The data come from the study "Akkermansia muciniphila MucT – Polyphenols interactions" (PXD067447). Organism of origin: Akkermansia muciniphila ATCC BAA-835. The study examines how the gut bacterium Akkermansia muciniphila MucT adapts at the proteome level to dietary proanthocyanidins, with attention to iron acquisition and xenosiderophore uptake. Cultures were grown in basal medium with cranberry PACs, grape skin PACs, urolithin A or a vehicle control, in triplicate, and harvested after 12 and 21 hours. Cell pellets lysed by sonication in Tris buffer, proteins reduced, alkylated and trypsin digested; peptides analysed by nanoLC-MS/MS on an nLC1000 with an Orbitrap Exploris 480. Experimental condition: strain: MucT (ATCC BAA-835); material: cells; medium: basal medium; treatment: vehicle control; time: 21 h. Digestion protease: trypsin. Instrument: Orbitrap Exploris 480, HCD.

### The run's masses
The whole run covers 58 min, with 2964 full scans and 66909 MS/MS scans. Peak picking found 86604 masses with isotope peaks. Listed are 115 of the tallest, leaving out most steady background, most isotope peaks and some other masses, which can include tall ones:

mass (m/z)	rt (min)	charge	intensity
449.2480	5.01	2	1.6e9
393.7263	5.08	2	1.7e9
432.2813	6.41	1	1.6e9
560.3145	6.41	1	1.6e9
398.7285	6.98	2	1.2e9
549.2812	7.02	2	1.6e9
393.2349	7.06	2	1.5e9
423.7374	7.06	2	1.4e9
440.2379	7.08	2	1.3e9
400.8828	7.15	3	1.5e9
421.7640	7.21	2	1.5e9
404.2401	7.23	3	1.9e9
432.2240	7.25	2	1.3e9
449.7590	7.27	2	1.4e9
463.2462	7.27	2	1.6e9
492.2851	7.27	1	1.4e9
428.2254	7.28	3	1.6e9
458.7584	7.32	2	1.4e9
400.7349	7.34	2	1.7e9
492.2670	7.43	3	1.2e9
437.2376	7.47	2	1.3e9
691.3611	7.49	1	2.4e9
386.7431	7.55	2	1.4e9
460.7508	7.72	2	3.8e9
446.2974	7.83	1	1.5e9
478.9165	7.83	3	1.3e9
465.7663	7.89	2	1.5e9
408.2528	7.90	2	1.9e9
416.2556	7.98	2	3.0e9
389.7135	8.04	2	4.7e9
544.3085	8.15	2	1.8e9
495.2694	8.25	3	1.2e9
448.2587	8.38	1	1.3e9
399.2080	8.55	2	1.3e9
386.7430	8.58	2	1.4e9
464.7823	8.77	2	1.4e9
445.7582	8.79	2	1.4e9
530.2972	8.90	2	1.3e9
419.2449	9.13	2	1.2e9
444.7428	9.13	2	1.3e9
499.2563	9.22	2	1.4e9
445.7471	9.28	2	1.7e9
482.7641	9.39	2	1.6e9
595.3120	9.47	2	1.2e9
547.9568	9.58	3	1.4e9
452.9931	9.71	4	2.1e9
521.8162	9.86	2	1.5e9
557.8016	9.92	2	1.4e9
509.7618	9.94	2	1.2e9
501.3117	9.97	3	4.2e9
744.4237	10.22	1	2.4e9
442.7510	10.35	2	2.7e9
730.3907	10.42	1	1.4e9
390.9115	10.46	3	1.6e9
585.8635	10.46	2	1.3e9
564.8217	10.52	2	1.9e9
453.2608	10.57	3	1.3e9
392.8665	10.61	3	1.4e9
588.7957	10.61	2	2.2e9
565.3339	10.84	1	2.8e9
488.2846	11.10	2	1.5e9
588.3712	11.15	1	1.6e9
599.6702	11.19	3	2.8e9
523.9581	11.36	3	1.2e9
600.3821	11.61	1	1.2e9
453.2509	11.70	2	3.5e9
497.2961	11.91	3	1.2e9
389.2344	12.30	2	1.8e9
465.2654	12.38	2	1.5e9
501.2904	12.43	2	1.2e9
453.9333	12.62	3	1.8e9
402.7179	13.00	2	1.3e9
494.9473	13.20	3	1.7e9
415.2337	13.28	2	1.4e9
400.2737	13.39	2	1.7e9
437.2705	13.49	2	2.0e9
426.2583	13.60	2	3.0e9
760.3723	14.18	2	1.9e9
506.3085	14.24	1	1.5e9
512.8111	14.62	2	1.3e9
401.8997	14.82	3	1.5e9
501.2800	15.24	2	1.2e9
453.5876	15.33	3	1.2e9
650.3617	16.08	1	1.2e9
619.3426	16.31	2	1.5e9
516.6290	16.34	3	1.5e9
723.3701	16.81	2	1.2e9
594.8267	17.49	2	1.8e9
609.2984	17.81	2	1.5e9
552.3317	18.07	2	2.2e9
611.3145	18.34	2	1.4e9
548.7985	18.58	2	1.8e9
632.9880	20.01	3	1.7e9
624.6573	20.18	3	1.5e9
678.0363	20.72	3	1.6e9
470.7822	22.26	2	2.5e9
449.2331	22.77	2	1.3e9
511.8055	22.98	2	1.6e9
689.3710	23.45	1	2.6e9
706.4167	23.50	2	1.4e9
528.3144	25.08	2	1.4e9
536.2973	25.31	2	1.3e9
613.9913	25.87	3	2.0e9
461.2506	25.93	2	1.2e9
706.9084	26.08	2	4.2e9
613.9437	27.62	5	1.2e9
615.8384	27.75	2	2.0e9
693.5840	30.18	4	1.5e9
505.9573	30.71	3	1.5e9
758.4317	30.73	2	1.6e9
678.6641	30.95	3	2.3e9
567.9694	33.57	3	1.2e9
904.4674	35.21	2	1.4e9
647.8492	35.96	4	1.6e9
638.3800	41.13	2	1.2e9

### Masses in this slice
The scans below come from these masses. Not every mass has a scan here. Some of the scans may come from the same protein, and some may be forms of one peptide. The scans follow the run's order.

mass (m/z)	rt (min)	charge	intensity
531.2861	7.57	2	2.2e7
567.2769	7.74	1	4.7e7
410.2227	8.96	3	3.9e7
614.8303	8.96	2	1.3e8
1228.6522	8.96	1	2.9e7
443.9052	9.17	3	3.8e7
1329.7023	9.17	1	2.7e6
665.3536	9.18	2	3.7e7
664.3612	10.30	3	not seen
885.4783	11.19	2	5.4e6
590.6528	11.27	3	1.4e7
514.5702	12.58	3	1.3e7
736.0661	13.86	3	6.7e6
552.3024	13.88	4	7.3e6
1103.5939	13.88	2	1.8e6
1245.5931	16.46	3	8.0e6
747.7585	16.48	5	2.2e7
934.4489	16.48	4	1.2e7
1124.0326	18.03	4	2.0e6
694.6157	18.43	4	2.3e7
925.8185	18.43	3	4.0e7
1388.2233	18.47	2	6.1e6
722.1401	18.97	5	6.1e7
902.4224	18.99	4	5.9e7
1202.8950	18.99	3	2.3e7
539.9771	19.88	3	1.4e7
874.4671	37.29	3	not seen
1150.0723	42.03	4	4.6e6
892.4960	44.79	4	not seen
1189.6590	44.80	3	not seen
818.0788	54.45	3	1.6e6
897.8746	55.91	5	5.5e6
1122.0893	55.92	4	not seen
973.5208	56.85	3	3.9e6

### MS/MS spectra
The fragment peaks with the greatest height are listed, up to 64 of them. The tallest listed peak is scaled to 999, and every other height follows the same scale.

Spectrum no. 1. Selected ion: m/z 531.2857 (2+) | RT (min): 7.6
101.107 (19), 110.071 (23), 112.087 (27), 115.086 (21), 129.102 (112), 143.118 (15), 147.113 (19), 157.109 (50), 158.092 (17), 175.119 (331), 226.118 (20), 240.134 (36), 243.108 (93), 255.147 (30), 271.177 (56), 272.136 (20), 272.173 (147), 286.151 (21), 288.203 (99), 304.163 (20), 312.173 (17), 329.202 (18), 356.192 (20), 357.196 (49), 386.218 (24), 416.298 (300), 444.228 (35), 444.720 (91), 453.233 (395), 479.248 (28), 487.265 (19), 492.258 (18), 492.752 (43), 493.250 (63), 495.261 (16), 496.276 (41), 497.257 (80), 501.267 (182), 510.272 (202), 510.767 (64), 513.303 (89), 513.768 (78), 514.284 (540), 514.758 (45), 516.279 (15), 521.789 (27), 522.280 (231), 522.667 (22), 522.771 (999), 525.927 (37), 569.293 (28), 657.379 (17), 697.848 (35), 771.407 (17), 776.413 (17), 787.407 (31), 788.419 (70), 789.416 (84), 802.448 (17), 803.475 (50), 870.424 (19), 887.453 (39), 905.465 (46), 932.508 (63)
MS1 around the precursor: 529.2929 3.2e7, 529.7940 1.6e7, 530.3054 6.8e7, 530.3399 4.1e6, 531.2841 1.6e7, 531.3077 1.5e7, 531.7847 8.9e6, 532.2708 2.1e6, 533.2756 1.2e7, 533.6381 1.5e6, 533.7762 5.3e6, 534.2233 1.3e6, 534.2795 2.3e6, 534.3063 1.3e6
Candidate sequences: {"RESFRPNR": 0.80, "another sequence or form": 0.20}
Marked peaks: 112.087 = imm R-NH3, 157.109 = y1-H2O+, 158.092 = y1-NH3+, 175.119 = y1+, 272.136 = y2-NH3+, 286.151 = b2+, 386.218 = y3+, 444.228 = b7++, 444.720 = y7-NH3++, 453.233 = y7++, 522.280 = prec-H2O++, 522.771 = prec-NH3++, 776.413 = y6+, 870.424 = b7-NH3+, 887.453 = b7+, 905.465 = y7+

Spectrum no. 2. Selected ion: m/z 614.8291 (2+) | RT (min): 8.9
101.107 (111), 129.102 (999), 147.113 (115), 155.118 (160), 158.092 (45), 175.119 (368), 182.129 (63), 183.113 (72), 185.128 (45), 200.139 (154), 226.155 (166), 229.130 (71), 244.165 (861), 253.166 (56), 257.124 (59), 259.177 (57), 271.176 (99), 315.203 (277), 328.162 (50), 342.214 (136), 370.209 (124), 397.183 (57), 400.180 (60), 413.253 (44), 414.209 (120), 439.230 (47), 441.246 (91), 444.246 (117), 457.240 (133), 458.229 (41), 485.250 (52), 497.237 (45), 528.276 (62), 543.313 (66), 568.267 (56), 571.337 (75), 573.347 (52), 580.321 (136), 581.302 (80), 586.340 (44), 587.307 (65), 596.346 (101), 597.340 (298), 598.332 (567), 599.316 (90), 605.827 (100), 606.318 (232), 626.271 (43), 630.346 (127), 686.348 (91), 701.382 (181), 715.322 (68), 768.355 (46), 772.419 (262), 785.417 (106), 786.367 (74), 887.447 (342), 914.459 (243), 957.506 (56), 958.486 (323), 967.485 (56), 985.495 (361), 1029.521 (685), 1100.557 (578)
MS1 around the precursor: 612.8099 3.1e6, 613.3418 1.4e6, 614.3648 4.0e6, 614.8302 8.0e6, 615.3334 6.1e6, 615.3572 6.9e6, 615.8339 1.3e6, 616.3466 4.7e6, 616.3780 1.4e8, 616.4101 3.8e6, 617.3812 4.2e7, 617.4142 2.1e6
Candidate sequences: {"KAAADAASVEAPK": 0.99}
Marked peaks: 101.107 = a1+, 129.102 = y1-H2O+, 147.113 = y1+, 182.129 = b2-H2O+, 183.113 = b2-NH3+, 200.139 = b2+, 226.155 = y2-H2O+, 244.165 = y2+, 253.166 = b3-H2O+, 271.176 = b3+, 315.203 = y3+, 342.214 = b4+, 439.230 = b5-H2O+, 444.246 = y4+, 457.240 = b5+, 528.276 = b6+, 543.313 = y5+, 581.302 = b7-H2O+, 599.316 = b7+, 605.827 = prec-H2O++, 606.318 = prec-NH3++, 630.346 = y6+, 686.348 = b8+, 701.382 = y7+, 772.419 = y8+, 785.417 = b9+, 887.447 = y9+, 914.459 = b10+, 957.506 = a11+, 958.486 = y10+, 967.485 = b11-H2O+, 985.495 = b11+, 1029.521 = y11+, 1100.557 = y12+

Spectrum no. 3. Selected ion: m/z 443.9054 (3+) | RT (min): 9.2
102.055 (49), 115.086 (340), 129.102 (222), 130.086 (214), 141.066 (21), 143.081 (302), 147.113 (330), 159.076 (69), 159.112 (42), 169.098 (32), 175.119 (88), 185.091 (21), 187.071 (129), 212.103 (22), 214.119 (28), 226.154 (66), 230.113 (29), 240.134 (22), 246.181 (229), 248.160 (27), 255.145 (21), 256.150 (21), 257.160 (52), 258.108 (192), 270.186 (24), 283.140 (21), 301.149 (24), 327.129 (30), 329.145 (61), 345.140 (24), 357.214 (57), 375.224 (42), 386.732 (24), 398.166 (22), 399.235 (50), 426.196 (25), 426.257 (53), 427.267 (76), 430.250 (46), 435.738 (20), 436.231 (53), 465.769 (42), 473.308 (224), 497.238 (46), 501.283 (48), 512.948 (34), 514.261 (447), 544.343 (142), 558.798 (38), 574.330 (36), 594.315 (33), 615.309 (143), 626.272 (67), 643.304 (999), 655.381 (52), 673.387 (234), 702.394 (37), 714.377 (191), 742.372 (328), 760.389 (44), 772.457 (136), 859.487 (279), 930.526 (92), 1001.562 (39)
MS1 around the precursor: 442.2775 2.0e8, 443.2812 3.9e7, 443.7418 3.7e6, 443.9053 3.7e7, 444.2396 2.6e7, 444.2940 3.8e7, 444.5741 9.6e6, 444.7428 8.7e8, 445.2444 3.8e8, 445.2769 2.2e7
Candidate sequences: {"AAADAASVEAPKTK": 0.99}
Marked peaks: 102.055 = imm E, 115.086 = a2+, 129.102 = y1-H2O+, 130.086 = y1-NH3+, 143.081 = b2+, 147.113 = y1+, 212.103 = int(AAS-H2O), 214.119 = b3+, 230.113 = int(AAS), 248.160 = y2+, 258.108 = int(AAD), 301.149 = a4+, 329.145 = b4+, 345.140 = int(DAAS), 386.732 = y7++, 430.250 = y8++, 465.769 = y9++, 473.308 = y4+, 501.283 = y10++, 544.343 = y5+, 558.798 = y11++, 594.315 = y12++, 655.381 = y6-H2O+, 673.387 = y6+, 772.457 = y7+, 859.487 = y8+, 930.526 = y9+, 1001.562 = y10+
Probable co-eluting peptide: RLEDEVK/2 at m/z 444.74, with 246.181 = y2+, 375.224 = y3+, 399.235 = b3+, 514.261 = b4+, 643.304 = b5+, 742.372 = b6+

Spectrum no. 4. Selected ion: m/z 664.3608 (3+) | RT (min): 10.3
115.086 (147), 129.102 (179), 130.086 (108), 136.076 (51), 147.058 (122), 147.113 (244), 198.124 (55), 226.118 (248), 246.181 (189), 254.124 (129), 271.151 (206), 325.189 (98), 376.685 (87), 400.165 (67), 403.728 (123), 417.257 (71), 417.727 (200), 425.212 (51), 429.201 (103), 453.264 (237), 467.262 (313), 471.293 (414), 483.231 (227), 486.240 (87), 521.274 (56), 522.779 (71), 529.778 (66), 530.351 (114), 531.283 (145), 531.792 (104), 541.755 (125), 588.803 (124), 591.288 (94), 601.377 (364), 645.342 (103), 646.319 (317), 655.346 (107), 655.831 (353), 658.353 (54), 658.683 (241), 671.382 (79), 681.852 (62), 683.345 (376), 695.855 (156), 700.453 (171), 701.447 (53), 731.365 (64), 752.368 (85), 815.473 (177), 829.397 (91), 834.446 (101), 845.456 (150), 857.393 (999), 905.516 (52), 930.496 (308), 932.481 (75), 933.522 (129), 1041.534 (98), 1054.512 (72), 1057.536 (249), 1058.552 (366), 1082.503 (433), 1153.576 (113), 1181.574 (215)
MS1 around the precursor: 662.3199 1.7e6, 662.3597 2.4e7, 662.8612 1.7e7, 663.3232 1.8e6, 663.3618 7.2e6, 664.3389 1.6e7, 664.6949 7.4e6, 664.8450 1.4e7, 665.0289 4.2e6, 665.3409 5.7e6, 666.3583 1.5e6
Candidate sequences: not identified

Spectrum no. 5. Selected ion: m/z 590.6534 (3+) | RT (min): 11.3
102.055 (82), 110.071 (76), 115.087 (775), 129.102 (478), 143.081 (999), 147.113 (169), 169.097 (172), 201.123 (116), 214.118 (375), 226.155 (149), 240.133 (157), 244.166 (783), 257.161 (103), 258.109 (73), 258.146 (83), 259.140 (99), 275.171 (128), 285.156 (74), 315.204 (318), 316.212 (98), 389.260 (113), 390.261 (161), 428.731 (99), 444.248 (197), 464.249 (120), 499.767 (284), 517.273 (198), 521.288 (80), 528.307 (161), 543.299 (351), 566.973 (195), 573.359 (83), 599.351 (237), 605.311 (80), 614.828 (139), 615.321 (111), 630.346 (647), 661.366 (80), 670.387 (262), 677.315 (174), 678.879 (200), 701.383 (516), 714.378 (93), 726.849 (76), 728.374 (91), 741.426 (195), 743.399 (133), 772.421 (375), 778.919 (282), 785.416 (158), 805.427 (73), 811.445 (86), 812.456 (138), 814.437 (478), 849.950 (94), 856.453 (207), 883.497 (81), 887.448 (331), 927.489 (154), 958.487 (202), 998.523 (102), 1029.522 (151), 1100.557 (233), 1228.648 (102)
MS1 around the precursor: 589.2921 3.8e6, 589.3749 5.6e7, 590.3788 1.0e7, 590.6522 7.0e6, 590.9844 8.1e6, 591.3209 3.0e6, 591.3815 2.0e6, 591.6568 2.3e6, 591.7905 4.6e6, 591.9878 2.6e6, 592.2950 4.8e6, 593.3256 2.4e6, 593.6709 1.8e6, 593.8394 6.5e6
Relative to scan 2, this peptide measures about 541.29 Da heavier. The peaks in common include that scan's y4+, y6+, y7+, y8+, y9+, y10+, y11+ and y12+. Moved by the same mass: that scan's b2+ to 741.426 (b8+ here), b3+ to 812.456 (b9+ here), b4+ to 883.497 (b10+ here), b5+ to 998.523 (b11+ here).
Candidate sequences: {"AAAAEKKAAADAASVEAPK": 0.99}
Marked peaks: 102.055 = imm E, 115.087 = a2+, 129.102 = y1-H2O+, 143.081 = b2+, 147.113 = y1+, 169.097 = int(AP), 214.118 = b3+, 226.155 = y2-H2O+, 240.133 = int(EK-H2O), 244.166 = y2+, 257.161 = a4+, 258.109 = int(AAD), 258.146 = int(EK), 285.156 = b4+, 315.204 = y3+, 444.248 = y4+, 499.767 = b11++, 566.973 = y18+++, 605.311 = b14-H2O++, 614.828 = y13++, 630.346 = y6+, 670.387 = b7+, 678.879 = y14++, 701.383 = y7+, 728.374 = b16++, 741.426 = b8+, 743.399 = y15++, 772.421 = y8+, 778.919 = y16++, 805.427 = y17-H2O++, 812.456 = b9+, 814.437 = y17++, 849.950 = y18++, 883.497 = b10+, 887.448 = y9+, 958.487 = y10+, 998.523 = b11+, 1029.522 = y11+, 1100.557 = y12+, 1228.648 = y13+

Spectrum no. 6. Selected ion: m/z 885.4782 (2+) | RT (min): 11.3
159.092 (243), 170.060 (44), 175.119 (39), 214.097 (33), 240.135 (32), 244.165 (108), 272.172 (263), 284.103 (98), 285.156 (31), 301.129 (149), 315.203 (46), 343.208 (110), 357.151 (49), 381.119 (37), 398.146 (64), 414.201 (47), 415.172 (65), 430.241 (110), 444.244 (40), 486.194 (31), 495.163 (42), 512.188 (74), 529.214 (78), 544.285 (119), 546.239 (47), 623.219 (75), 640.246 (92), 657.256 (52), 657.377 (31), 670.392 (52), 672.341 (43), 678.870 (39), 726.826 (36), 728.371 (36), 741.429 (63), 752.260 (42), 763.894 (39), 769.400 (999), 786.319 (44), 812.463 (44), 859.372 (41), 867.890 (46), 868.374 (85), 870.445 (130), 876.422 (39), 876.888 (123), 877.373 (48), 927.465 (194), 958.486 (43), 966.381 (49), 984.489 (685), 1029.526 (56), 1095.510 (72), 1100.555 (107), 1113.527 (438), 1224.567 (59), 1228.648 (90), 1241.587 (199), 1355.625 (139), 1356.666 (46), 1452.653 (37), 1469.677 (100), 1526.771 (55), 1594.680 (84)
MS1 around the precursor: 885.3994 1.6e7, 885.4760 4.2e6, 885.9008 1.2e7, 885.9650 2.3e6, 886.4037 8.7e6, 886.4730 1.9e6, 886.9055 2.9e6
The same neutral mass as scan 5, at another charge and at about the same time. Recurring here: that scan's y2+, y3+, y4+, y10+, y11+, y12+, y13+ and y14++.
Candidate sequences: {"AAAAEKKAAADAASVEAPK": 0.90}
Marked peaks: 244.165 = y2+, 285.156 = b4+, 315.203 = y3+, 414.201 = b5+, 444.244 = y4+, 670.392 = b7+, 678.870 = y14++, 728.371 = b16++, 741.429 = b8+, 763.894 = b17++, 812.463 = b9+, 958.486 = y10+, 1029.526 = y11+, 1100.555 = y12+, 1228.648 = y13+, 1526.771 = b17+
Probable co-eluting peptide: WNNNQEGGTPQNSAPR/2 at m/z 885.40, with 175.119 = y1+, 272.172 = y2+, 301.129 = b2+, 343.208 = y3+, 415.172 = b3+, 430.241 = y4+, 529.214 = b4+, 544.285 = y5+, 672.341 = y6+, 769.400 = y7+, 786.319 = b6+, 870.445 = y8+, 927.465 = y9+, 984.489 = y10+, 1113.527 = y11+, 1241.587 = y12+, 1355.625 = y13+, 1469.677 = y14+

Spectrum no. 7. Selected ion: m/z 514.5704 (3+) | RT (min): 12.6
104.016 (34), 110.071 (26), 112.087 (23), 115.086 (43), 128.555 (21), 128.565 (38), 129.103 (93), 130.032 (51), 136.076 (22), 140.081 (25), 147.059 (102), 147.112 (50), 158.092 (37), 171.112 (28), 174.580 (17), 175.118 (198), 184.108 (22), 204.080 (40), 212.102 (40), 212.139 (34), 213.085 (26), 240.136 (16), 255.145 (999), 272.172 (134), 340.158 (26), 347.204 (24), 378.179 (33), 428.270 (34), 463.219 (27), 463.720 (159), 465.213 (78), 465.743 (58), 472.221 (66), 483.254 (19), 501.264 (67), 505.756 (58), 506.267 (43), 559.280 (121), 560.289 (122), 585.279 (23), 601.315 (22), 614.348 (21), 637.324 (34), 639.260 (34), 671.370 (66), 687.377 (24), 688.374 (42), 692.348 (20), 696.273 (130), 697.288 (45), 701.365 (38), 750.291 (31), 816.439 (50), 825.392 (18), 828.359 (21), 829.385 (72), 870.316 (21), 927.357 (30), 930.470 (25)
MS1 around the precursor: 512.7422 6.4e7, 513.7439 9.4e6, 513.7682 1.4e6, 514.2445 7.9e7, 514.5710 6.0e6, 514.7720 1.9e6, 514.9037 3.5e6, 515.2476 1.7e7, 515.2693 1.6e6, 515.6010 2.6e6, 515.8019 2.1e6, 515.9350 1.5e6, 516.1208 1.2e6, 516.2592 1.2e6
Candidate sequences: unassigned

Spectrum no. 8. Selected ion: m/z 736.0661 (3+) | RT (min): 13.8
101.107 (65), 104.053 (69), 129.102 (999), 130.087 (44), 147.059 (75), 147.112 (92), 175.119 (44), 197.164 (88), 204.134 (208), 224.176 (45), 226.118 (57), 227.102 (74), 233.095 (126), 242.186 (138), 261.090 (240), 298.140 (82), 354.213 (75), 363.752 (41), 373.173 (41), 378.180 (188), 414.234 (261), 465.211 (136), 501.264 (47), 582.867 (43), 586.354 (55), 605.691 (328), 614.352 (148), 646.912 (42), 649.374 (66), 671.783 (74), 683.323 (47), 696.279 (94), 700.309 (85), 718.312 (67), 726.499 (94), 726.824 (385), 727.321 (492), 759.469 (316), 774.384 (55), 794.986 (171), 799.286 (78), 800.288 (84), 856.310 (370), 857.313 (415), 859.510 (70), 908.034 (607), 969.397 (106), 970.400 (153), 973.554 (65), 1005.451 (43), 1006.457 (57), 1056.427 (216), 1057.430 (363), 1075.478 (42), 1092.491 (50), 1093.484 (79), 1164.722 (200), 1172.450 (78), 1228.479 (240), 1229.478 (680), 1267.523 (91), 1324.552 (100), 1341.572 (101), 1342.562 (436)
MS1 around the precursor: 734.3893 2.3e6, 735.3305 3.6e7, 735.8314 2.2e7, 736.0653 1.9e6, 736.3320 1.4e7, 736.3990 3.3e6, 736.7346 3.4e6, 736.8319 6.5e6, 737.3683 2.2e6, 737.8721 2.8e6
Candidate sequences: {"EMMPEAPQKPQAAAPVKVKR": 0.90}
Marked peaks: 101.107 = imm K, 104.053 = imm M, 175.119 = y1+, 233.095 = a2+, 261.090 = b2+, 298.140 = int(PEA), 354.213 = int(PQK), 363.752 = y6++, 582.867 = y11++, 605.691 = y17+++, 646.912 = y12++, 649.374 = y18+++, 726.499 = y6+, 759.469 = y14++, 794.986 = y15++, 859.510 = y16++, 908.034 = y17++, 973.554 = y18++, 1164.722 = y11+

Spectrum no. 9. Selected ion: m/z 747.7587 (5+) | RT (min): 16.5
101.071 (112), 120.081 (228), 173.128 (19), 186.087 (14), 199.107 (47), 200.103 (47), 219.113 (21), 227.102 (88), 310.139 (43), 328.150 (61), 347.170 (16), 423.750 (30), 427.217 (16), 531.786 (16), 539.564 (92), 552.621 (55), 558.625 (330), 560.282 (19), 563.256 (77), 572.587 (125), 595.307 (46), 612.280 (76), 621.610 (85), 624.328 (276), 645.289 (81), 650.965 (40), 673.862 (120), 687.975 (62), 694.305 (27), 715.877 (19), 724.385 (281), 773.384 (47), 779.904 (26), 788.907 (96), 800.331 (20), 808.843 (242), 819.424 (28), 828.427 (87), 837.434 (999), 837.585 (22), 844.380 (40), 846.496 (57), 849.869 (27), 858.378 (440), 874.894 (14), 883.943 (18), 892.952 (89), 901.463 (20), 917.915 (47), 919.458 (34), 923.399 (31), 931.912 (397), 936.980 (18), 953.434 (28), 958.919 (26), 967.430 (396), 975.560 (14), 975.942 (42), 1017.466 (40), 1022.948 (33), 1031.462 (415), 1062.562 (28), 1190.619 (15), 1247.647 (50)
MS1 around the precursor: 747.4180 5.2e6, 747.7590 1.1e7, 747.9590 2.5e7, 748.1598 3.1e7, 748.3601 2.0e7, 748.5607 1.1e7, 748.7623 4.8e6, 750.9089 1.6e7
Candidate sequences: {"NAEQQERHEQHGGDVFAQPETVGGASEGPFNKRK": 0.90}
Marked peaks: 101.071 = imm Q, 120.081 = imm F, 186.087 = b2+, 199.107 = int(PE-CO), 200.103 = int(AQ), 219.113 = int(FA), 227.102 = int(PE), 310.139 = int(PET-H2O), 328.150 = int(PET), 347.170 = int(FAQ), 423.750 = y7++, 427.217 = int(PETV), 531.786 = y9++, 539.564 = b14+++, 558.625 = y16+++, 572.587 = b15+++, 621.610 = b16+++, 624.328 = y12++, 645.289 = b17+++, 673.862 = y13++, 687.975 = b18+++, 694.305 = b11++, 715.877 = y14-NH3++, 724.385 = y14++, 779.904 = y15-H2O++, 788.907 = y15++, 800.331 = b14-NH3++, 808.843 = b14++, 828.427 = y16-H2O++, 837.434 = y16++, 846.496 = y7+, 849.869 = b15-NH3++, 858.378 = b15++, 892.952 = y17-NH3++, 901.463 = y17++, 923.399 = b16-NH3++, 931.912 = b16++, 936.980 = y18++, 958.919 = b17-NH3++, 967.430 = b17++, 1022.948 = b18-NH3++, 1031.462 = b18++, 1062.562 = y9+, 1190.619 = y11+, 1247.647 = y12+

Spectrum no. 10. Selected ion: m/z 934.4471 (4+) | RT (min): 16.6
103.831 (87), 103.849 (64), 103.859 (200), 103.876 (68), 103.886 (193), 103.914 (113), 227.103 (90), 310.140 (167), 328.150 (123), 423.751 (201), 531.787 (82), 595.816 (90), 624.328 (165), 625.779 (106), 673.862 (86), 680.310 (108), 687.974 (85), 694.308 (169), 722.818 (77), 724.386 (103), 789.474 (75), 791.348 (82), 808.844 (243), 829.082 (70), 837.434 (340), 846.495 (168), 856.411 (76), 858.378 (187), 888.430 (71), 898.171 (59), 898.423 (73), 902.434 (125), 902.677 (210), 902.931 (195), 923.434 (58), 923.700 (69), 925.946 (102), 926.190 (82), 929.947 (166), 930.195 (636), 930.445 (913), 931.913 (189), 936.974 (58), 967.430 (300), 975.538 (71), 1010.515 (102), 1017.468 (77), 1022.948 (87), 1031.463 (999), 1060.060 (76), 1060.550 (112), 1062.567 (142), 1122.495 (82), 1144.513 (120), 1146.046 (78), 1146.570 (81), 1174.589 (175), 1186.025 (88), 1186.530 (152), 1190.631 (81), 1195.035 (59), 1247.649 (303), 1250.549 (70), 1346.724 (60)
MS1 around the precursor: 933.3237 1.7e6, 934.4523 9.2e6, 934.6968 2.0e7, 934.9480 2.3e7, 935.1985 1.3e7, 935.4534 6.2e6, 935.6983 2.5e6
Same neutral mass as scan 9, in a different charge state and at about the same time. The peaks in common include that scan's y9++, y11+, y12+, y12++, y13++, y14++, y16++ and y18++.
Candidate sequences: {"NAEQQERHEQHGGDVFAQPETVGGASEGPFNKRK": 0.99}
Marked peaks: 227.103 = int(PE), 310.140 = int(PET-H2O), 328.150 = int(PET), 423.751 = y7++, 531.787 = y9++, 595.816 = y11++, 624.328 = y12++, 625.779 = b10++, 673.862 = y13++, 687.974 = b18+++, 694.308 = b11++, 722.818 = b12++, 724.386 = y14++, 789.474 = y6+, 808.844 = b14++, 829.082 = y24+++, 837.434 = y16++, 846.495 = y7+, 858.378 = b15++, 929.947 = prec-H2O++++, 930.195 = prec-NH3++++, 930.445 = prec-NH3++++ isotope, 931.913 = b16++, 936.974 = y18++, 967.430 = b17++, 975.538 = y8+, 1010.515 = y19++, 1022.948 = b18-NH3++, 1031.463 = b18++, 1060.060 = y20++, 1062.567 = y9+, 1122.495 = b9+, 1144.513 = b20++, 1174.589 = y23++, 1186.025 = b21-H2O++, 1186.530 = b21-NH3++, 1190.631 = y11+, 1195.035 = b21++, 1247.649 = y12+, 1250.549 = b10+, 1346.724 = y13+

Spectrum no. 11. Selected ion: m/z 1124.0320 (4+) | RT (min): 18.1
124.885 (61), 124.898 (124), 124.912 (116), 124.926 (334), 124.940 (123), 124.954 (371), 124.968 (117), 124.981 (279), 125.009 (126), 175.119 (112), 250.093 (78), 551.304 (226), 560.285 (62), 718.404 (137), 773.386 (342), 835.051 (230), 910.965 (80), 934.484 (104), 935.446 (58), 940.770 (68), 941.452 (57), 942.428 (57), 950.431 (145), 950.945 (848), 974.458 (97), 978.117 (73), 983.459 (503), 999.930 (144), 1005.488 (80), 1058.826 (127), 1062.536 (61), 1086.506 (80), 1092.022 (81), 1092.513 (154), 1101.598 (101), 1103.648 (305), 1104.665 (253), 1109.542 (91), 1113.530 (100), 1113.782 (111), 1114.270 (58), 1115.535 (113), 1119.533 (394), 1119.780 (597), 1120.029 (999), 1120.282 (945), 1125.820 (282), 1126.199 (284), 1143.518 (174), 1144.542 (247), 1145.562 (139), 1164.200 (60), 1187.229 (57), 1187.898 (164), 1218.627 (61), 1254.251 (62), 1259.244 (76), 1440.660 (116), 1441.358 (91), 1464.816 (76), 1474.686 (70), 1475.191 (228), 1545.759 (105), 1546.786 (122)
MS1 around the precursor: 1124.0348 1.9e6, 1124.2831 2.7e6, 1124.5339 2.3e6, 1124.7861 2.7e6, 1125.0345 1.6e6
Candidate sequences: {"ESFRPNRNAEQQERHEQHGGDVFAQPETVGGASEGPFNKR": 0.90}
Marked peaks: 175.119 = y1+, 560.285 = y11++, 718.404 = y6+, 773.386 = y15++, 835.051 = b21+++, 934.484 = y8+, 940.770 = b24+++, 983.459 = b25+++, 1058.826 = b27+++, 1062.536 = y10+, 1092.513 = b28+++, 1119.780 = prec-NH3++++, 1120.029 = prec-NH3++++ isotope, 1120.282 = prec-NH3++++ 2nd isotope, 1144.542 = b30+++, 1187.229 = b32+++, 1218.627 = y12+, 1259.244 = b34+++, 1440.660 = b12-NH3+, 1474.686 = b25++, 1475.191 = b25++ isotope, 1545.759 = y15+

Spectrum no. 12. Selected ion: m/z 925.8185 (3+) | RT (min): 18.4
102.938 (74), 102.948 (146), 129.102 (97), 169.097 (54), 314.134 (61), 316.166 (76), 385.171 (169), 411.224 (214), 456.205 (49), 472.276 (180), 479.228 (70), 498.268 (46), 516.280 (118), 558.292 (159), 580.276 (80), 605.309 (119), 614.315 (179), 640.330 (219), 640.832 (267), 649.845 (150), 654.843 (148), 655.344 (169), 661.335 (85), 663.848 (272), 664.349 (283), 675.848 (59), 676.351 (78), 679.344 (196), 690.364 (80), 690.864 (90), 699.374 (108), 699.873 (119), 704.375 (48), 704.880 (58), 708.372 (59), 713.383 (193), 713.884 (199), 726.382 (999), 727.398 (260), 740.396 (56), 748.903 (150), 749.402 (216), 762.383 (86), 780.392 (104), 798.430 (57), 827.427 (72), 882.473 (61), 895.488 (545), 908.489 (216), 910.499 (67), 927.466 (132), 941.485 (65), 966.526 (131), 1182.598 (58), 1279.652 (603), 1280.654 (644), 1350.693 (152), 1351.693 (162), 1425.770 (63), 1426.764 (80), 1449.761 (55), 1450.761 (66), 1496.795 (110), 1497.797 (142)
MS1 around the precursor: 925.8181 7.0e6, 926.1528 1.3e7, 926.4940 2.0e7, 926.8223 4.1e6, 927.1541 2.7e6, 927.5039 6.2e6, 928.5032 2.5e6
Candidate sequences: {"KAADEKAPVSETVVAPSEAPAPSAPVEK": 0.90}
Marked peaks: 129.102 = y1-H2O+, 314.134 = int(PSE), 385.171 = int(APSE), 472.276 = y4+, 605.309 = b12-H2O++, 614.315 = b12++, 640.330 = y13++, 640.832 = y13++ isotope, 654.843 = b13-H2O++, 655.344 = b13-H2O++ isotope, 663.848 = b13++, 664.349 = b13++ isotope, 675.848 = y14++, 676.351 = y14++ isotope, 704.375 = b14-H2O++, 704.880 = b14-H2O++ isotope, 713.383 = b14++, 713.884 = b14++ isotope, 727.398 = y7+, 748.903 = b15++, 749.402 = b15++ isotope, 798.430 = y8+, 895.488 = y9+, 910.499 = b9+, 966.526 = y10+, 1182.598 = y12+, 1279.652 = y13+, 1280.654 = y13+ isotope, 1350.693 = y14+, 1351.693 = y14+ isotope, 1425.770 = b14+, 1426.764 = b14+ isotope, 1449.761 = y15+, 1450.761 = y15+ isotope, 1496.795 = b15+, 1497.797 = b15+ isotope

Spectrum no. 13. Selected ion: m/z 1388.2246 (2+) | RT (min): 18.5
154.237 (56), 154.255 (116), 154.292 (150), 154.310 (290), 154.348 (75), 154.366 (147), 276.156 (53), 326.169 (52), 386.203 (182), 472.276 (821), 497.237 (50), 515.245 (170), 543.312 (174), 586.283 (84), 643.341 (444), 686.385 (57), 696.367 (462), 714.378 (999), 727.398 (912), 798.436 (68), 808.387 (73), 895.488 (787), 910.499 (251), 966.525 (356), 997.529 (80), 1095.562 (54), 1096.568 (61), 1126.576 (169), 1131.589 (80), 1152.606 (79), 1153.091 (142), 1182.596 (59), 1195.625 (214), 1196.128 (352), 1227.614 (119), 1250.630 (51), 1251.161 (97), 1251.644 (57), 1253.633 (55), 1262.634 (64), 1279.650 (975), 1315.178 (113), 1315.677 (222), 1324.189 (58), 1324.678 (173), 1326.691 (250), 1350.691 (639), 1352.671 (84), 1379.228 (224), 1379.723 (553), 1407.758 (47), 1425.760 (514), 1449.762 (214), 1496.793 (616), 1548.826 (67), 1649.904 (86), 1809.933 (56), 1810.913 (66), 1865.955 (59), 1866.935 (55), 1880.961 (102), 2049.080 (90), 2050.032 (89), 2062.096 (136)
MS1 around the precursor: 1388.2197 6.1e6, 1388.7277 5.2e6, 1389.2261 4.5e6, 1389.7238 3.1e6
The same neutral mass as scan 12, at another charge and at about the same time. The peaks in common include that scan's y7+, y8+, y9+, y10+, y12+, y13+, y14+ and y15+.
Candidate sequences: {"KAADEKAPVSETVVAPSEAPAPSAPVEK": 0.99}
Marked peaks: 276.156 = y2+, 326.169 = int(PVE), 386.203 = b4+, 472.276 = y4+, 497.237 = b5-H2O+, 515.245 = b5+, 543.312 = y5+, 643.341 = b6+, 686.385 = a7+, 696.367 = b7-H2O+, 714.378 = b7+, 727.398 = y7+, 798.436 = y8+, 895.488 = y9+, 910.499 = b9+, 966.525 = y10+, 997.529 = b10+, 1095.562 = y11+, 1096.568 = y11+ isotope, 1126.576 = b11+, 1182.596 = y12+, 1195.625 = y24++, 1196.128 = y24++ isotope, 1227.614 = b12+, 1262.634 = y13-NH3+, 1279.650 = y13+, 1315.178 = b27++, 1315.677 = y27-NH3++, 1324.189 = y27++, 1326.691 = b13+, 1350.691 = y14+, 1379.228 = prec-H2O++, 1379.723 = prec-NH3++, 1407.758 = b14-H2O+, 1425.760 = b14+, 1449.762 = y15+, 1496.793 = b15+, 1548.826 = y16+, 1809.933 = b18+, 1865.955 = y19+, 1880.961 = b19+

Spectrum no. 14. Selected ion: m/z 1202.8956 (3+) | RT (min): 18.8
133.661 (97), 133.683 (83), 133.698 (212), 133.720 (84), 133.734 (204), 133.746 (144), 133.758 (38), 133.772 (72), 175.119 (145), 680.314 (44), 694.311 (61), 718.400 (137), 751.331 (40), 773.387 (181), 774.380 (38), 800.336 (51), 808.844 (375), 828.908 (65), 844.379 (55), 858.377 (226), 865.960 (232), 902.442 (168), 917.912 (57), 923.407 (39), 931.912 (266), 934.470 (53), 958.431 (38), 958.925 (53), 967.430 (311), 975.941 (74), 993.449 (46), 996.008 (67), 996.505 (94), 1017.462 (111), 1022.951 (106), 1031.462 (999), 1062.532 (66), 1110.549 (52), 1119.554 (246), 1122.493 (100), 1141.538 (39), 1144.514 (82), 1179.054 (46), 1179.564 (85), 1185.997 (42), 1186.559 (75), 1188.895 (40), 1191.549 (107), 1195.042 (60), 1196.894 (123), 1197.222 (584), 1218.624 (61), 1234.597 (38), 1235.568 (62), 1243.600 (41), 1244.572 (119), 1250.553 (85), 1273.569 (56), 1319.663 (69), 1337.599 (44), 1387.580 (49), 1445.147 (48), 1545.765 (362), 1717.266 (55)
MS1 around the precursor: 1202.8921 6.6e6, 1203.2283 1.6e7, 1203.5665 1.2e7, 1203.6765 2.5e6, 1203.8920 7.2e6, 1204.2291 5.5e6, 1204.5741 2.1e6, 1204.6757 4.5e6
Against scan 9, the neutral mass is about 128.09 Da lighter. Shared peaks include scan 9's b11++, b14++, b15++, b16++, b17++ and b18++. Shifted by that mass, divided by the ion's charge: scan 9's y7+ to 718.400 (y6+ here), y9+ to 934.470 (y8+ here), y11+ to 1062.532 (y10+ here), y12+ to 1119.554 (y11+ here), y16++ to 773.387 (y15++ here).
Candidate sequences: {"NAEQQERHEQHGGDVFAQPETVGGASEGPFNKR": 0.99}
Marked peaks: 175.119 = y1+, 694.311 = b11++, 718.400 = y6+, 751.331 = b13++, 773.387 = y15++, 800.336 = b14-NH3++, 808.844 = b14++, 828.908 = y16-NH3++, 858.377 = b15++, 923.407 = b16-NH3++, 931.912 = b16++, 934.470 = y8+, 958.431 = b17-H2O++, 958.925 = b17-NH3++, 967.430 = b17++, 993.449 = b8+, 996.008 = y19++, 996.505 = y19++ isotope, 1022.951 = b18-NH3++, 1031.462 = b18++, 1062.532 = y10+, 1110.549 = y22++, 1119.554 = y11+, 1122.493 = b9+, 1144.514 = b20++, 1195.042 = b21++, 1196.894 = prec-H2O+++, 1197.222 = prec-NH3+++, 1218.624 = y12+, 1234.597 = y24-NH3++, 1235.568 = b22-H2O++, 1244.572 = b22++, 1250.553 = b10+, 1319.663 = y13+, 1445.147 = b27++, 1545.765 = y15+

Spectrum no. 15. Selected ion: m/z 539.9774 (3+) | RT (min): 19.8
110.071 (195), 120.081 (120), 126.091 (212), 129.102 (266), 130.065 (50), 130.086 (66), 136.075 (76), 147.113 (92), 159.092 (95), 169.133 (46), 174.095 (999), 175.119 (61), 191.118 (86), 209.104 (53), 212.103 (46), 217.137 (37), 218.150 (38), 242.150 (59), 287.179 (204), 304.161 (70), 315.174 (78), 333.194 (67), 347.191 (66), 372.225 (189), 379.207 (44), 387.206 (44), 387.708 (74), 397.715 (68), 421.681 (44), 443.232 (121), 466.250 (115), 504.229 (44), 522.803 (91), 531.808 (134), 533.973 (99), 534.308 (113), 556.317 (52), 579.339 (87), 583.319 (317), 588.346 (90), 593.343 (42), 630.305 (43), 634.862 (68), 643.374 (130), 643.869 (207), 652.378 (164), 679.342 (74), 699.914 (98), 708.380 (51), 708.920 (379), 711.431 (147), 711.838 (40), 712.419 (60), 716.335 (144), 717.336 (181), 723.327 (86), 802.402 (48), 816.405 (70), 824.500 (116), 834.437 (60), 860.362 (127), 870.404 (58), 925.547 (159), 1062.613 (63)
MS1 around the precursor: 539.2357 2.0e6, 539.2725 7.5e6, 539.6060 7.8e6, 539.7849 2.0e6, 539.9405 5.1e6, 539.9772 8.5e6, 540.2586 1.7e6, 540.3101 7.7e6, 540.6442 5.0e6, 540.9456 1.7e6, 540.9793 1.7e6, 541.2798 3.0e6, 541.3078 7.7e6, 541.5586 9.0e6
Candidate sequences: no peptide assigned

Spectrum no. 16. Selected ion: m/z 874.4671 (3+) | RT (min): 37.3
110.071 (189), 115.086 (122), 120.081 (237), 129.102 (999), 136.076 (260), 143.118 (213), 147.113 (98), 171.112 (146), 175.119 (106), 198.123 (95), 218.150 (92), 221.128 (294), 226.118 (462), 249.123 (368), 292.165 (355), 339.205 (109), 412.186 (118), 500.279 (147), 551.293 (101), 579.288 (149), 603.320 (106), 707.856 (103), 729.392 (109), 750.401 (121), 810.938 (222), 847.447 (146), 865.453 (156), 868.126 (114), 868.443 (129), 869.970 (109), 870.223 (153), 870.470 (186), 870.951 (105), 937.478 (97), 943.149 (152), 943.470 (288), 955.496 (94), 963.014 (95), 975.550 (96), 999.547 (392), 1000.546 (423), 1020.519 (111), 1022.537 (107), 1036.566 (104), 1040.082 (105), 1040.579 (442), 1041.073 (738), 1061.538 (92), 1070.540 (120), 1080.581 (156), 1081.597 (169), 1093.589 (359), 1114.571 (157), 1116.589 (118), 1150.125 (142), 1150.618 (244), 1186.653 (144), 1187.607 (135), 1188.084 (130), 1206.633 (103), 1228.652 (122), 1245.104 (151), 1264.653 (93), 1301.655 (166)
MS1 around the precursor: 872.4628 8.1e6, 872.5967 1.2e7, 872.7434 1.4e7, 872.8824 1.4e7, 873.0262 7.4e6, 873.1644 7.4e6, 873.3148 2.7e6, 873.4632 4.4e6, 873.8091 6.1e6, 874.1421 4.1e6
Candidate sequences: unidentified

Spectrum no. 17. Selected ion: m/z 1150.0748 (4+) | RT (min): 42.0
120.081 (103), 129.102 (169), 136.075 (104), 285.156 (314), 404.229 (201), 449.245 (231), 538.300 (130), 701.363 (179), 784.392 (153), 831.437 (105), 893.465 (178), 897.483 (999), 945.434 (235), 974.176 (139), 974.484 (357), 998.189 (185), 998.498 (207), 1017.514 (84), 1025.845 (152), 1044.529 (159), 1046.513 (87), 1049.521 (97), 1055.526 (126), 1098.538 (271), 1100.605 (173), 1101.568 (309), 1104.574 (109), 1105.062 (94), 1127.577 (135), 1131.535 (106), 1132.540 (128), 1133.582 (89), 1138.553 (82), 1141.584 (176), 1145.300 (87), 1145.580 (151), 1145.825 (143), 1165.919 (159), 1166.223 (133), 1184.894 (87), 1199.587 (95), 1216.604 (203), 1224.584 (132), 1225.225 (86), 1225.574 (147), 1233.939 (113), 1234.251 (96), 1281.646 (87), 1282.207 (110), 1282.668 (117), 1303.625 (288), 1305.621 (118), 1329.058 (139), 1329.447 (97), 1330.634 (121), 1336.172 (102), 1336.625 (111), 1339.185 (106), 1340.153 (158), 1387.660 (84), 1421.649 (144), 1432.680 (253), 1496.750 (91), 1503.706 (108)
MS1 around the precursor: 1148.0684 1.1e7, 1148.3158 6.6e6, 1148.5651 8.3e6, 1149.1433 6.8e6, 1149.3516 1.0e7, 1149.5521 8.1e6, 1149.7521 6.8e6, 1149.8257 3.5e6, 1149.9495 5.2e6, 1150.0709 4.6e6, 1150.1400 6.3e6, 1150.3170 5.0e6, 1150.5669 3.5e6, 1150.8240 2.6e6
Candidate sequences: none found

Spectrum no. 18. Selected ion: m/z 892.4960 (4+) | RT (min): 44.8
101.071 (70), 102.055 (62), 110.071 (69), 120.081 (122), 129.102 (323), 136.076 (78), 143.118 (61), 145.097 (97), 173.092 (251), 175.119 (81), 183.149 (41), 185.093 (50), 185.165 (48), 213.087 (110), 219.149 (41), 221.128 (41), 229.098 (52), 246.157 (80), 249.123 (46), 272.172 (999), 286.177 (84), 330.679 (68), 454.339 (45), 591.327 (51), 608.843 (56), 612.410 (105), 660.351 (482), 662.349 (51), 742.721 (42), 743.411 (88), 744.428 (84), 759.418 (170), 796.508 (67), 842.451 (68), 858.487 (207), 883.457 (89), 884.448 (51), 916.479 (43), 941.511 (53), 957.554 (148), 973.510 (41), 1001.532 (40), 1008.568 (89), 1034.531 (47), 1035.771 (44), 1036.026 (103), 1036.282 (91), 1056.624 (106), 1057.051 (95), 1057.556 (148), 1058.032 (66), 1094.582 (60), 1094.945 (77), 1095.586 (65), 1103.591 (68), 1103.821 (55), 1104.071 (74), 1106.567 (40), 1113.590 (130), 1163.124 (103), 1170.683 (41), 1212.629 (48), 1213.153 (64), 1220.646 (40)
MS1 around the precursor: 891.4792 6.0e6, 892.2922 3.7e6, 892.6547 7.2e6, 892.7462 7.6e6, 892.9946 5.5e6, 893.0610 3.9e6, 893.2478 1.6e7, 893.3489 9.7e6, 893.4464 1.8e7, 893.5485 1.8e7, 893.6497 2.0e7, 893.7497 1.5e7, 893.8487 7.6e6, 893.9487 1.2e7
Candidate sequences: {"TALPLAPNIHPTCDLGQVKDAELIVVVVPSVAMR": 0.60, "another sequence or form": 0.40}
Marked peaks: 101.071 = imm Q, 102.055 = imm E, 110.071 = imm H, 145.097 = a2+, 173.092 = b2+, 175.119 = y1+, 286.177 = b3+, 330.679 = y6++, 660.351 = y6+, 759.418 = y7+, 858.487 = y8+, 957.554 = y9+, 1034.531 = b20-NH3++, 1056.624 = y10+, 1213.153 = y23-NH3++

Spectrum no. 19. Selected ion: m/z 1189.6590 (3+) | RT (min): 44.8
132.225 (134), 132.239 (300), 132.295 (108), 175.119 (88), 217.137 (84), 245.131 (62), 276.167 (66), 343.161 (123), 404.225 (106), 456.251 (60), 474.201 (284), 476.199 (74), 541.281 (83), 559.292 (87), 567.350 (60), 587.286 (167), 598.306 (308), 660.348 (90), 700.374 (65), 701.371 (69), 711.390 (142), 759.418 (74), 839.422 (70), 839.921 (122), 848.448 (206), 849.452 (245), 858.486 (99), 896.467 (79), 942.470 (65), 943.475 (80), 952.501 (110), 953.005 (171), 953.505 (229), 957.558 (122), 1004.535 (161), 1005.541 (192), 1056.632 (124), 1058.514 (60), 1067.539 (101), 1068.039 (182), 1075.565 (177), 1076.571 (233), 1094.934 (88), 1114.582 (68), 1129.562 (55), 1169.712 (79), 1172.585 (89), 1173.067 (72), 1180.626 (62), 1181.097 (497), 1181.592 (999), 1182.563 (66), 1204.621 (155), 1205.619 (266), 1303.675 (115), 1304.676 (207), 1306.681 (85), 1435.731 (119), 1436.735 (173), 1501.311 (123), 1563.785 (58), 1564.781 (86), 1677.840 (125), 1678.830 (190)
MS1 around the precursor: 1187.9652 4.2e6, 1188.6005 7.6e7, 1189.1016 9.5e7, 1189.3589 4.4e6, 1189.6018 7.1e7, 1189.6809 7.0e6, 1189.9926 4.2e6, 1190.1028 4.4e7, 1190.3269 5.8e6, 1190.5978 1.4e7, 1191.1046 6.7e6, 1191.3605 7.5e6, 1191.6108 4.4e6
Candidate sequences: {"TALPLAPNIHPTCDLGQVKDAELIVVVVPSVAMR": 0.60, "another sequence or form": 0.40}
Marked peaks: 175.119 = y1+, 567.350 = b6+, 660.348 = y6+, 759.418 = y7+, 858.486 = y8+, 957.558 = y9+, 1056.632 = y10+, 1169.712 = y11+
Probable co-eluting peptide: MINDLINQMVEAGVHLGHQTR/2 at m/z 1188.60, with 245.131 = b2+, 276.167 = y2+, 404.225 = y3+, 474.201 = b4+, 541.281 = y4+, 587.286 = b5+, 598.306 = y5+, 700.374 = b6+, 711.390 = y6+, 848.448 = y7+, 942.470 = b8+, 1004.535 = y9+, 1172.585 = b10+, 1204.621 = y11+

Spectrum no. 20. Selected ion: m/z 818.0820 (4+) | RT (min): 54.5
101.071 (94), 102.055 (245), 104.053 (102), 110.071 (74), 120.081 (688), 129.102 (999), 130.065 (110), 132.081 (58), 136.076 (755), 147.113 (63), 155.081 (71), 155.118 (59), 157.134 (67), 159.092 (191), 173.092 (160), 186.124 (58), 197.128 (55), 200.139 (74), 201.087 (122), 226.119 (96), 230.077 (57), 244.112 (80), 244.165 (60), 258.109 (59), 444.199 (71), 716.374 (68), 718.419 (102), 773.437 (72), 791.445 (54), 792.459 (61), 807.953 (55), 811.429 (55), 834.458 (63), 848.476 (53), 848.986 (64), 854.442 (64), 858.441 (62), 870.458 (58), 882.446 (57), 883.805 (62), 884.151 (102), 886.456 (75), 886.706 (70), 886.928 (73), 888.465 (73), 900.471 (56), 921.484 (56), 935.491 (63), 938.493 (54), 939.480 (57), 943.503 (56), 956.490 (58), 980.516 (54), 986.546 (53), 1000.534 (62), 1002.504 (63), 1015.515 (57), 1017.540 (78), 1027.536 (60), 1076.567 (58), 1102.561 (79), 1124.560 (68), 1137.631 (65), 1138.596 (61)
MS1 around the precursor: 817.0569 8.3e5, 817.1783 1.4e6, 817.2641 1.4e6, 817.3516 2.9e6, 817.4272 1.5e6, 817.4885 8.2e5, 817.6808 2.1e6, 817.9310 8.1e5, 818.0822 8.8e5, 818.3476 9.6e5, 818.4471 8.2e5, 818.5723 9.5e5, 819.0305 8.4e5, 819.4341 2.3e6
Candidate sequences: not identified

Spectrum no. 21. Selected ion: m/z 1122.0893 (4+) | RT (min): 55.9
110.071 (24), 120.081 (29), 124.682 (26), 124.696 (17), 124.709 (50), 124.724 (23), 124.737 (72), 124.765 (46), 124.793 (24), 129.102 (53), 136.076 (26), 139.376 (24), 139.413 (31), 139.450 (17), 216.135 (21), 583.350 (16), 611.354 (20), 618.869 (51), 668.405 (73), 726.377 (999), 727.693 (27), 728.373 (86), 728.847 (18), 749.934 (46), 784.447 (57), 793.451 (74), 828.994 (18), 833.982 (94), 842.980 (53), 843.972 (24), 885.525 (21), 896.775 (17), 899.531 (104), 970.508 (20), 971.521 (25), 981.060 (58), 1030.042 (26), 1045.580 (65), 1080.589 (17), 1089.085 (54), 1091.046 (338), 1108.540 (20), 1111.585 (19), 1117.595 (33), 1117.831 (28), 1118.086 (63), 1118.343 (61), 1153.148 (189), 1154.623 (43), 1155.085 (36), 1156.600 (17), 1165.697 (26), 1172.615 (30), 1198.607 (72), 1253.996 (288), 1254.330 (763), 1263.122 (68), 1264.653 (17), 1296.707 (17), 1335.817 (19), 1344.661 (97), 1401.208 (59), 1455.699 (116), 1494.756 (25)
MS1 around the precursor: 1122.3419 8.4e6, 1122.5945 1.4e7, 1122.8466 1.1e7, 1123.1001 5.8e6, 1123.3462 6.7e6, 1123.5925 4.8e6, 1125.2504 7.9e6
Candidate sequences: {"KLEVRTPLIDAVYSVLYESKPPMEALAELMTRDPRPELD": 0.90}
Marked peaks: 136.076 = imm Y, 216.135 = int(SK), 583.350 = b10++, 618.869 = b11++, 668.405 = b12++, 726.377 = y6+, 727.693 = y19+++, 749.934 = b13++, 784.447 = b14-H2O++, 793.451 = b14++, 833.982 = b15-H2O++, 842.980 = b15++, 896.775 = y23+++, 899.531 = b16++, 981.060 = b17++, 1045.580 = b18++, 1080.589 = b19-NH3++, 1089.085 = b19++, 1091.046 = y19++, 1117.595 = prec-H2O++++, 1117.831 = prec-NH3++++, 1118.086 = prec-NH3++++ isotope, 1118.343 = prec-NH3++++ 2nd isotope, 1153.148 = b20++, 1155.085 = y20++, 1165.697 = b10+, 1198.607 = y21++, 1253.996 = b33+++, 1254.330 = b33+++ isotope, 1263.122 = y22++, 1335.817 = b12+, 1344.661 = y23++, 1401.208 = y24++

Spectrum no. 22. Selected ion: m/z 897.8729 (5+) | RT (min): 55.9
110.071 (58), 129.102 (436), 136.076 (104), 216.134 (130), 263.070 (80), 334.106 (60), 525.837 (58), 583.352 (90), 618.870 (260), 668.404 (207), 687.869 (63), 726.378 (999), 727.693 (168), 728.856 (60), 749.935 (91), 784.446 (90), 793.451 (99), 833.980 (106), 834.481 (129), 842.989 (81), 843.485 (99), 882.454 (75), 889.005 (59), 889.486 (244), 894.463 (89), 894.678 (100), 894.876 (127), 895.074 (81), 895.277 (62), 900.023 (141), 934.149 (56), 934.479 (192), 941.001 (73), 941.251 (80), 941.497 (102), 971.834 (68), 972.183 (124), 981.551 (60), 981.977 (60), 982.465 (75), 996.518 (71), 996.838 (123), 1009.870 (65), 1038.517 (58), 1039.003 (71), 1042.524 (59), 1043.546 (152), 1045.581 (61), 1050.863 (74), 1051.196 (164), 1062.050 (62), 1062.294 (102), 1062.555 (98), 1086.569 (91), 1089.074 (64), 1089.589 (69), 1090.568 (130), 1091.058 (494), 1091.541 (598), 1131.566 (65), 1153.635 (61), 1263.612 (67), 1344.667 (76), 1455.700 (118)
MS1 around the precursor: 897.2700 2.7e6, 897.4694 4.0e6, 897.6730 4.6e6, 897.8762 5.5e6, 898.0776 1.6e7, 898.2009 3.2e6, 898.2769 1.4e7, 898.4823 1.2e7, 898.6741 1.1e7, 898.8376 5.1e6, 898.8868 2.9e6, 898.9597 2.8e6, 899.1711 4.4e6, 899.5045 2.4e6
The same neutral mass as scan 21, at another charge and at about the same time. The peaks in common include scan 21's b12++, b13++, b14++, b15++, b18++, y6+, y19+++ and y23++.
Candidate sequences: {"KLEVRTPLIDAVYSVLYESKPPMEALAELMTRDPRPELD": 0.90}
Marked peaks: 136.076 = imm Y, 216.134 = int(SK), 525.837 = b9++, 583.352 = b10++, 618.870 = b11++, 668.404 = b12++, 726.378 = y6+, 727.693 = y19+++, 749.935 = b13++, 784.446 = b14-H2O++, 793.451 = b14++, 833.980 = b15-H2O++, 834.481 = b15-NH3++, 842.989 = b15++, 843.485 = b15++ isotope, 894.463 = prec-NH3^5, 934.479 = y24+++, 996.518 = y26+++, 1042.524 = y18++, 1045.581 = b18++, 1050.863 = y27+++, 1051.196 = y27+++ isotope, 1344.667 = y23++

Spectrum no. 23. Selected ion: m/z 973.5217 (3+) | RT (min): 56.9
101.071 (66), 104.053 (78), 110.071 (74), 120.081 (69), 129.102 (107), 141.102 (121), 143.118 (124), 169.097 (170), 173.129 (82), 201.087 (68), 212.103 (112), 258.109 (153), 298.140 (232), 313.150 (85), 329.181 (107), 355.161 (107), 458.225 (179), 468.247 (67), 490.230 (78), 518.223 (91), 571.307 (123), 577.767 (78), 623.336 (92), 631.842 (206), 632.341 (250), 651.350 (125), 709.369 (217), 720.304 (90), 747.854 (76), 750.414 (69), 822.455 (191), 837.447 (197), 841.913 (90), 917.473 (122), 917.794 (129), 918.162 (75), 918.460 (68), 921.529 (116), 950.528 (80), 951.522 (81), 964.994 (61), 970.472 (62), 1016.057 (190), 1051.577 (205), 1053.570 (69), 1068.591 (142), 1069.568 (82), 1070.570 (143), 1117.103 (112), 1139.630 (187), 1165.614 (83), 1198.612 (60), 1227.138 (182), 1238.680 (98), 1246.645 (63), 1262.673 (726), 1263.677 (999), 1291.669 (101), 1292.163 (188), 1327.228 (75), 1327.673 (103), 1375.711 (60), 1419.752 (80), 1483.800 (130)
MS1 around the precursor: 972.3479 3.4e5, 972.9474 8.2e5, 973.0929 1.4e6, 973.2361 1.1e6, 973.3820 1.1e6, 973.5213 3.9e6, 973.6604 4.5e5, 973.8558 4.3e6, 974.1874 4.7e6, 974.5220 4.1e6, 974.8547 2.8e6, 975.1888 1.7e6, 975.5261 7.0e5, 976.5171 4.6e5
Candidate sequences: {"SLQEILDTLGMVAEGVPNTLSVYEIAR": 0.90}
Marked peaks: 101.071 = imm Q, 104.053 = imm M, 173.129 = a2+, 258.109 = int(AEG), 313.150 = int(PNT), 329.181 = b3+, 458.225 = b4+, 571.307 = b5+, 631.842 = y11++, 632.341 = y11++ isotope, 651.350 = y5+, 750.414 = y6+, 837.447 = y7+, 950.528 = y8+, 1051.577 = y9+, 1070.570 = b10+, 1165.614 = y10+, 1262.673 = y11+, 1263.677 = y11+ isotope

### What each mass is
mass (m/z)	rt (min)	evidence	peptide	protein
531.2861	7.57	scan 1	RESFRPNR (uncertain)	Uncharacterized protein (B2UR70), if the peptide is right
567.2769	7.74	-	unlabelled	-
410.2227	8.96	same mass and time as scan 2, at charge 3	KAAADAASVEAPK	Uncharacterized protein (B2UR70)
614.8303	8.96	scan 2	KAAADAASVEAPK	Uncharacterized protein (B2UR70)
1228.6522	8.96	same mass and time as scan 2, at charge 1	KAAADAASVEAPK	Uncharacterized protein (B2UR70)
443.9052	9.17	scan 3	AAADAASVEAPKTK	Uncharacterized protein (B2UR70)
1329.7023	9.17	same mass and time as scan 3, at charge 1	AAADAASVEAPKTK	Uncharacterized protein (B2UR70)
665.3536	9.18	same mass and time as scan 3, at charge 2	AAADAASVEAPKTK	Uncharacterized protein (B2UR70)
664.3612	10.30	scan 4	unlabelled	-
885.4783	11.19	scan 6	AAAAEKKAAADAASVEAPK	Uncharacterized protein (B2UR70)
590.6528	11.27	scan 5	AAAAEKKAAADAASVEAPK	Uncharacterized protein (B2UR70)
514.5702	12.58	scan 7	unlabelled	-
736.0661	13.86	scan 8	EMMPEAPQKPQAAAPVKVKR	Uncharacterized protein (B2UR70)
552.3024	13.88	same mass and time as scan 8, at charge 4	EMMPEAPQKPQAAAPVKVKR	Uncharacterized protein (B2UR70)
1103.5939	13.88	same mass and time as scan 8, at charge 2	EMMPEAPQKPQAAAPVKVKR	Uncharacterized protein (B2UR70)
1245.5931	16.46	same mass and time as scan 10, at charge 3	NAEQQERHEQHGGDVFAQPETVGGASEGPFNKRK	Uncharacterized protein (B2UR70)
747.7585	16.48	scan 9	NAEQQERHEQHGGDVFAQPETVGGASEGPFNKRK	Uncharacterized protein (B2UR70)
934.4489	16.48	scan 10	NAEQQERHEQHGGDVFAQPETVGGASEGPFNKRK	Uncharacterized protein (B2UR70)
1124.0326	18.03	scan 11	ESFRPNRNAEQQERHEQHGGDVFAQPETVGGASEGPFNKR	Uncharacterized protein (B2UR70)
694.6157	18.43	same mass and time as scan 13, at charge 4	KAADEKAPVSETVVAPSEAPAPSAPVEK	Uncharacterized protein (B2UR70)
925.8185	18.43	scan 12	KAADEKAPVSETVVAPSEAPAPSAPVEK	Uncharacterized protein (B2UR70)
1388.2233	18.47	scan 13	KAADEKAPVSETVVAPSEAPAPSAPVEK	Uncharacterized protein (B2UR70)
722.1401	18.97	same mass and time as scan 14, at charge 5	NAEQQERHEQHGGDVFAQPETVGGASEGPFNKR	Uncharacterized protein (B2UR70)
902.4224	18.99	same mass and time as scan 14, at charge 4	NAEQQERHEQHGGDVFAQPETVGGASEGPFNKR	Uncharacterized protein (B2UR70)
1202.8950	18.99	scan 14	NAEQQERHEQHGGDVFAQPETVGGASEGPFNKR	Uncharacterized protein (B2UR70)
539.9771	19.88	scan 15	unlabelled	-
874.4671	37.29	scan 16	unlabelled	-
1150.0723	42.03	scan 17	unlabelled	-
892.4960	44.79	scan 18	TALPLAPNIHPTCDLGQVKDAELIVVVVPSVAMR (uncertain)	gpsA, if the peptide is right
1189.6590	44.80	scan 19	TALPLAPNIHPTCDLGQVKDAELIVVVVPSVAMR (uncertain)	gpsA, if the peptide is right
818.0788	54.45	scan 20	unlabelled	-
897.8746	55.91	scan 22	KLEVRTPLIDAVYSVLYESKPPMEALAELMTRDPRPELD	gpsA
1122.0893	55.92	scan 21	KLEVRTPLIDAVYSVLYESKPPMEALAELMTRDPRPELD	gpsA
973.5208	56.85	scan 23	SLQEILDTLGMVAEGVPNTLSVYEIAR	gpsA

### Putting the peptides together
- Scans 2, 3, 5, 6, 8, 9, 10, 11, 12, 13 and 14: 8 peptides of Uncharacterized protein (Amuc_1129, B2UR70). These scans cover residues 36-56 and 78-166 of its 273 residues. Scan 1 may belong here too.
- Scans 21, 22 and 23: 2 peptides of Glycerol-3-phosphate dehydrogenase [NAD(P)+] (gpsA, B2UQ94). These scans cover residues 271-336 of its 336 residues. Scans 18 and 19 may belong here too.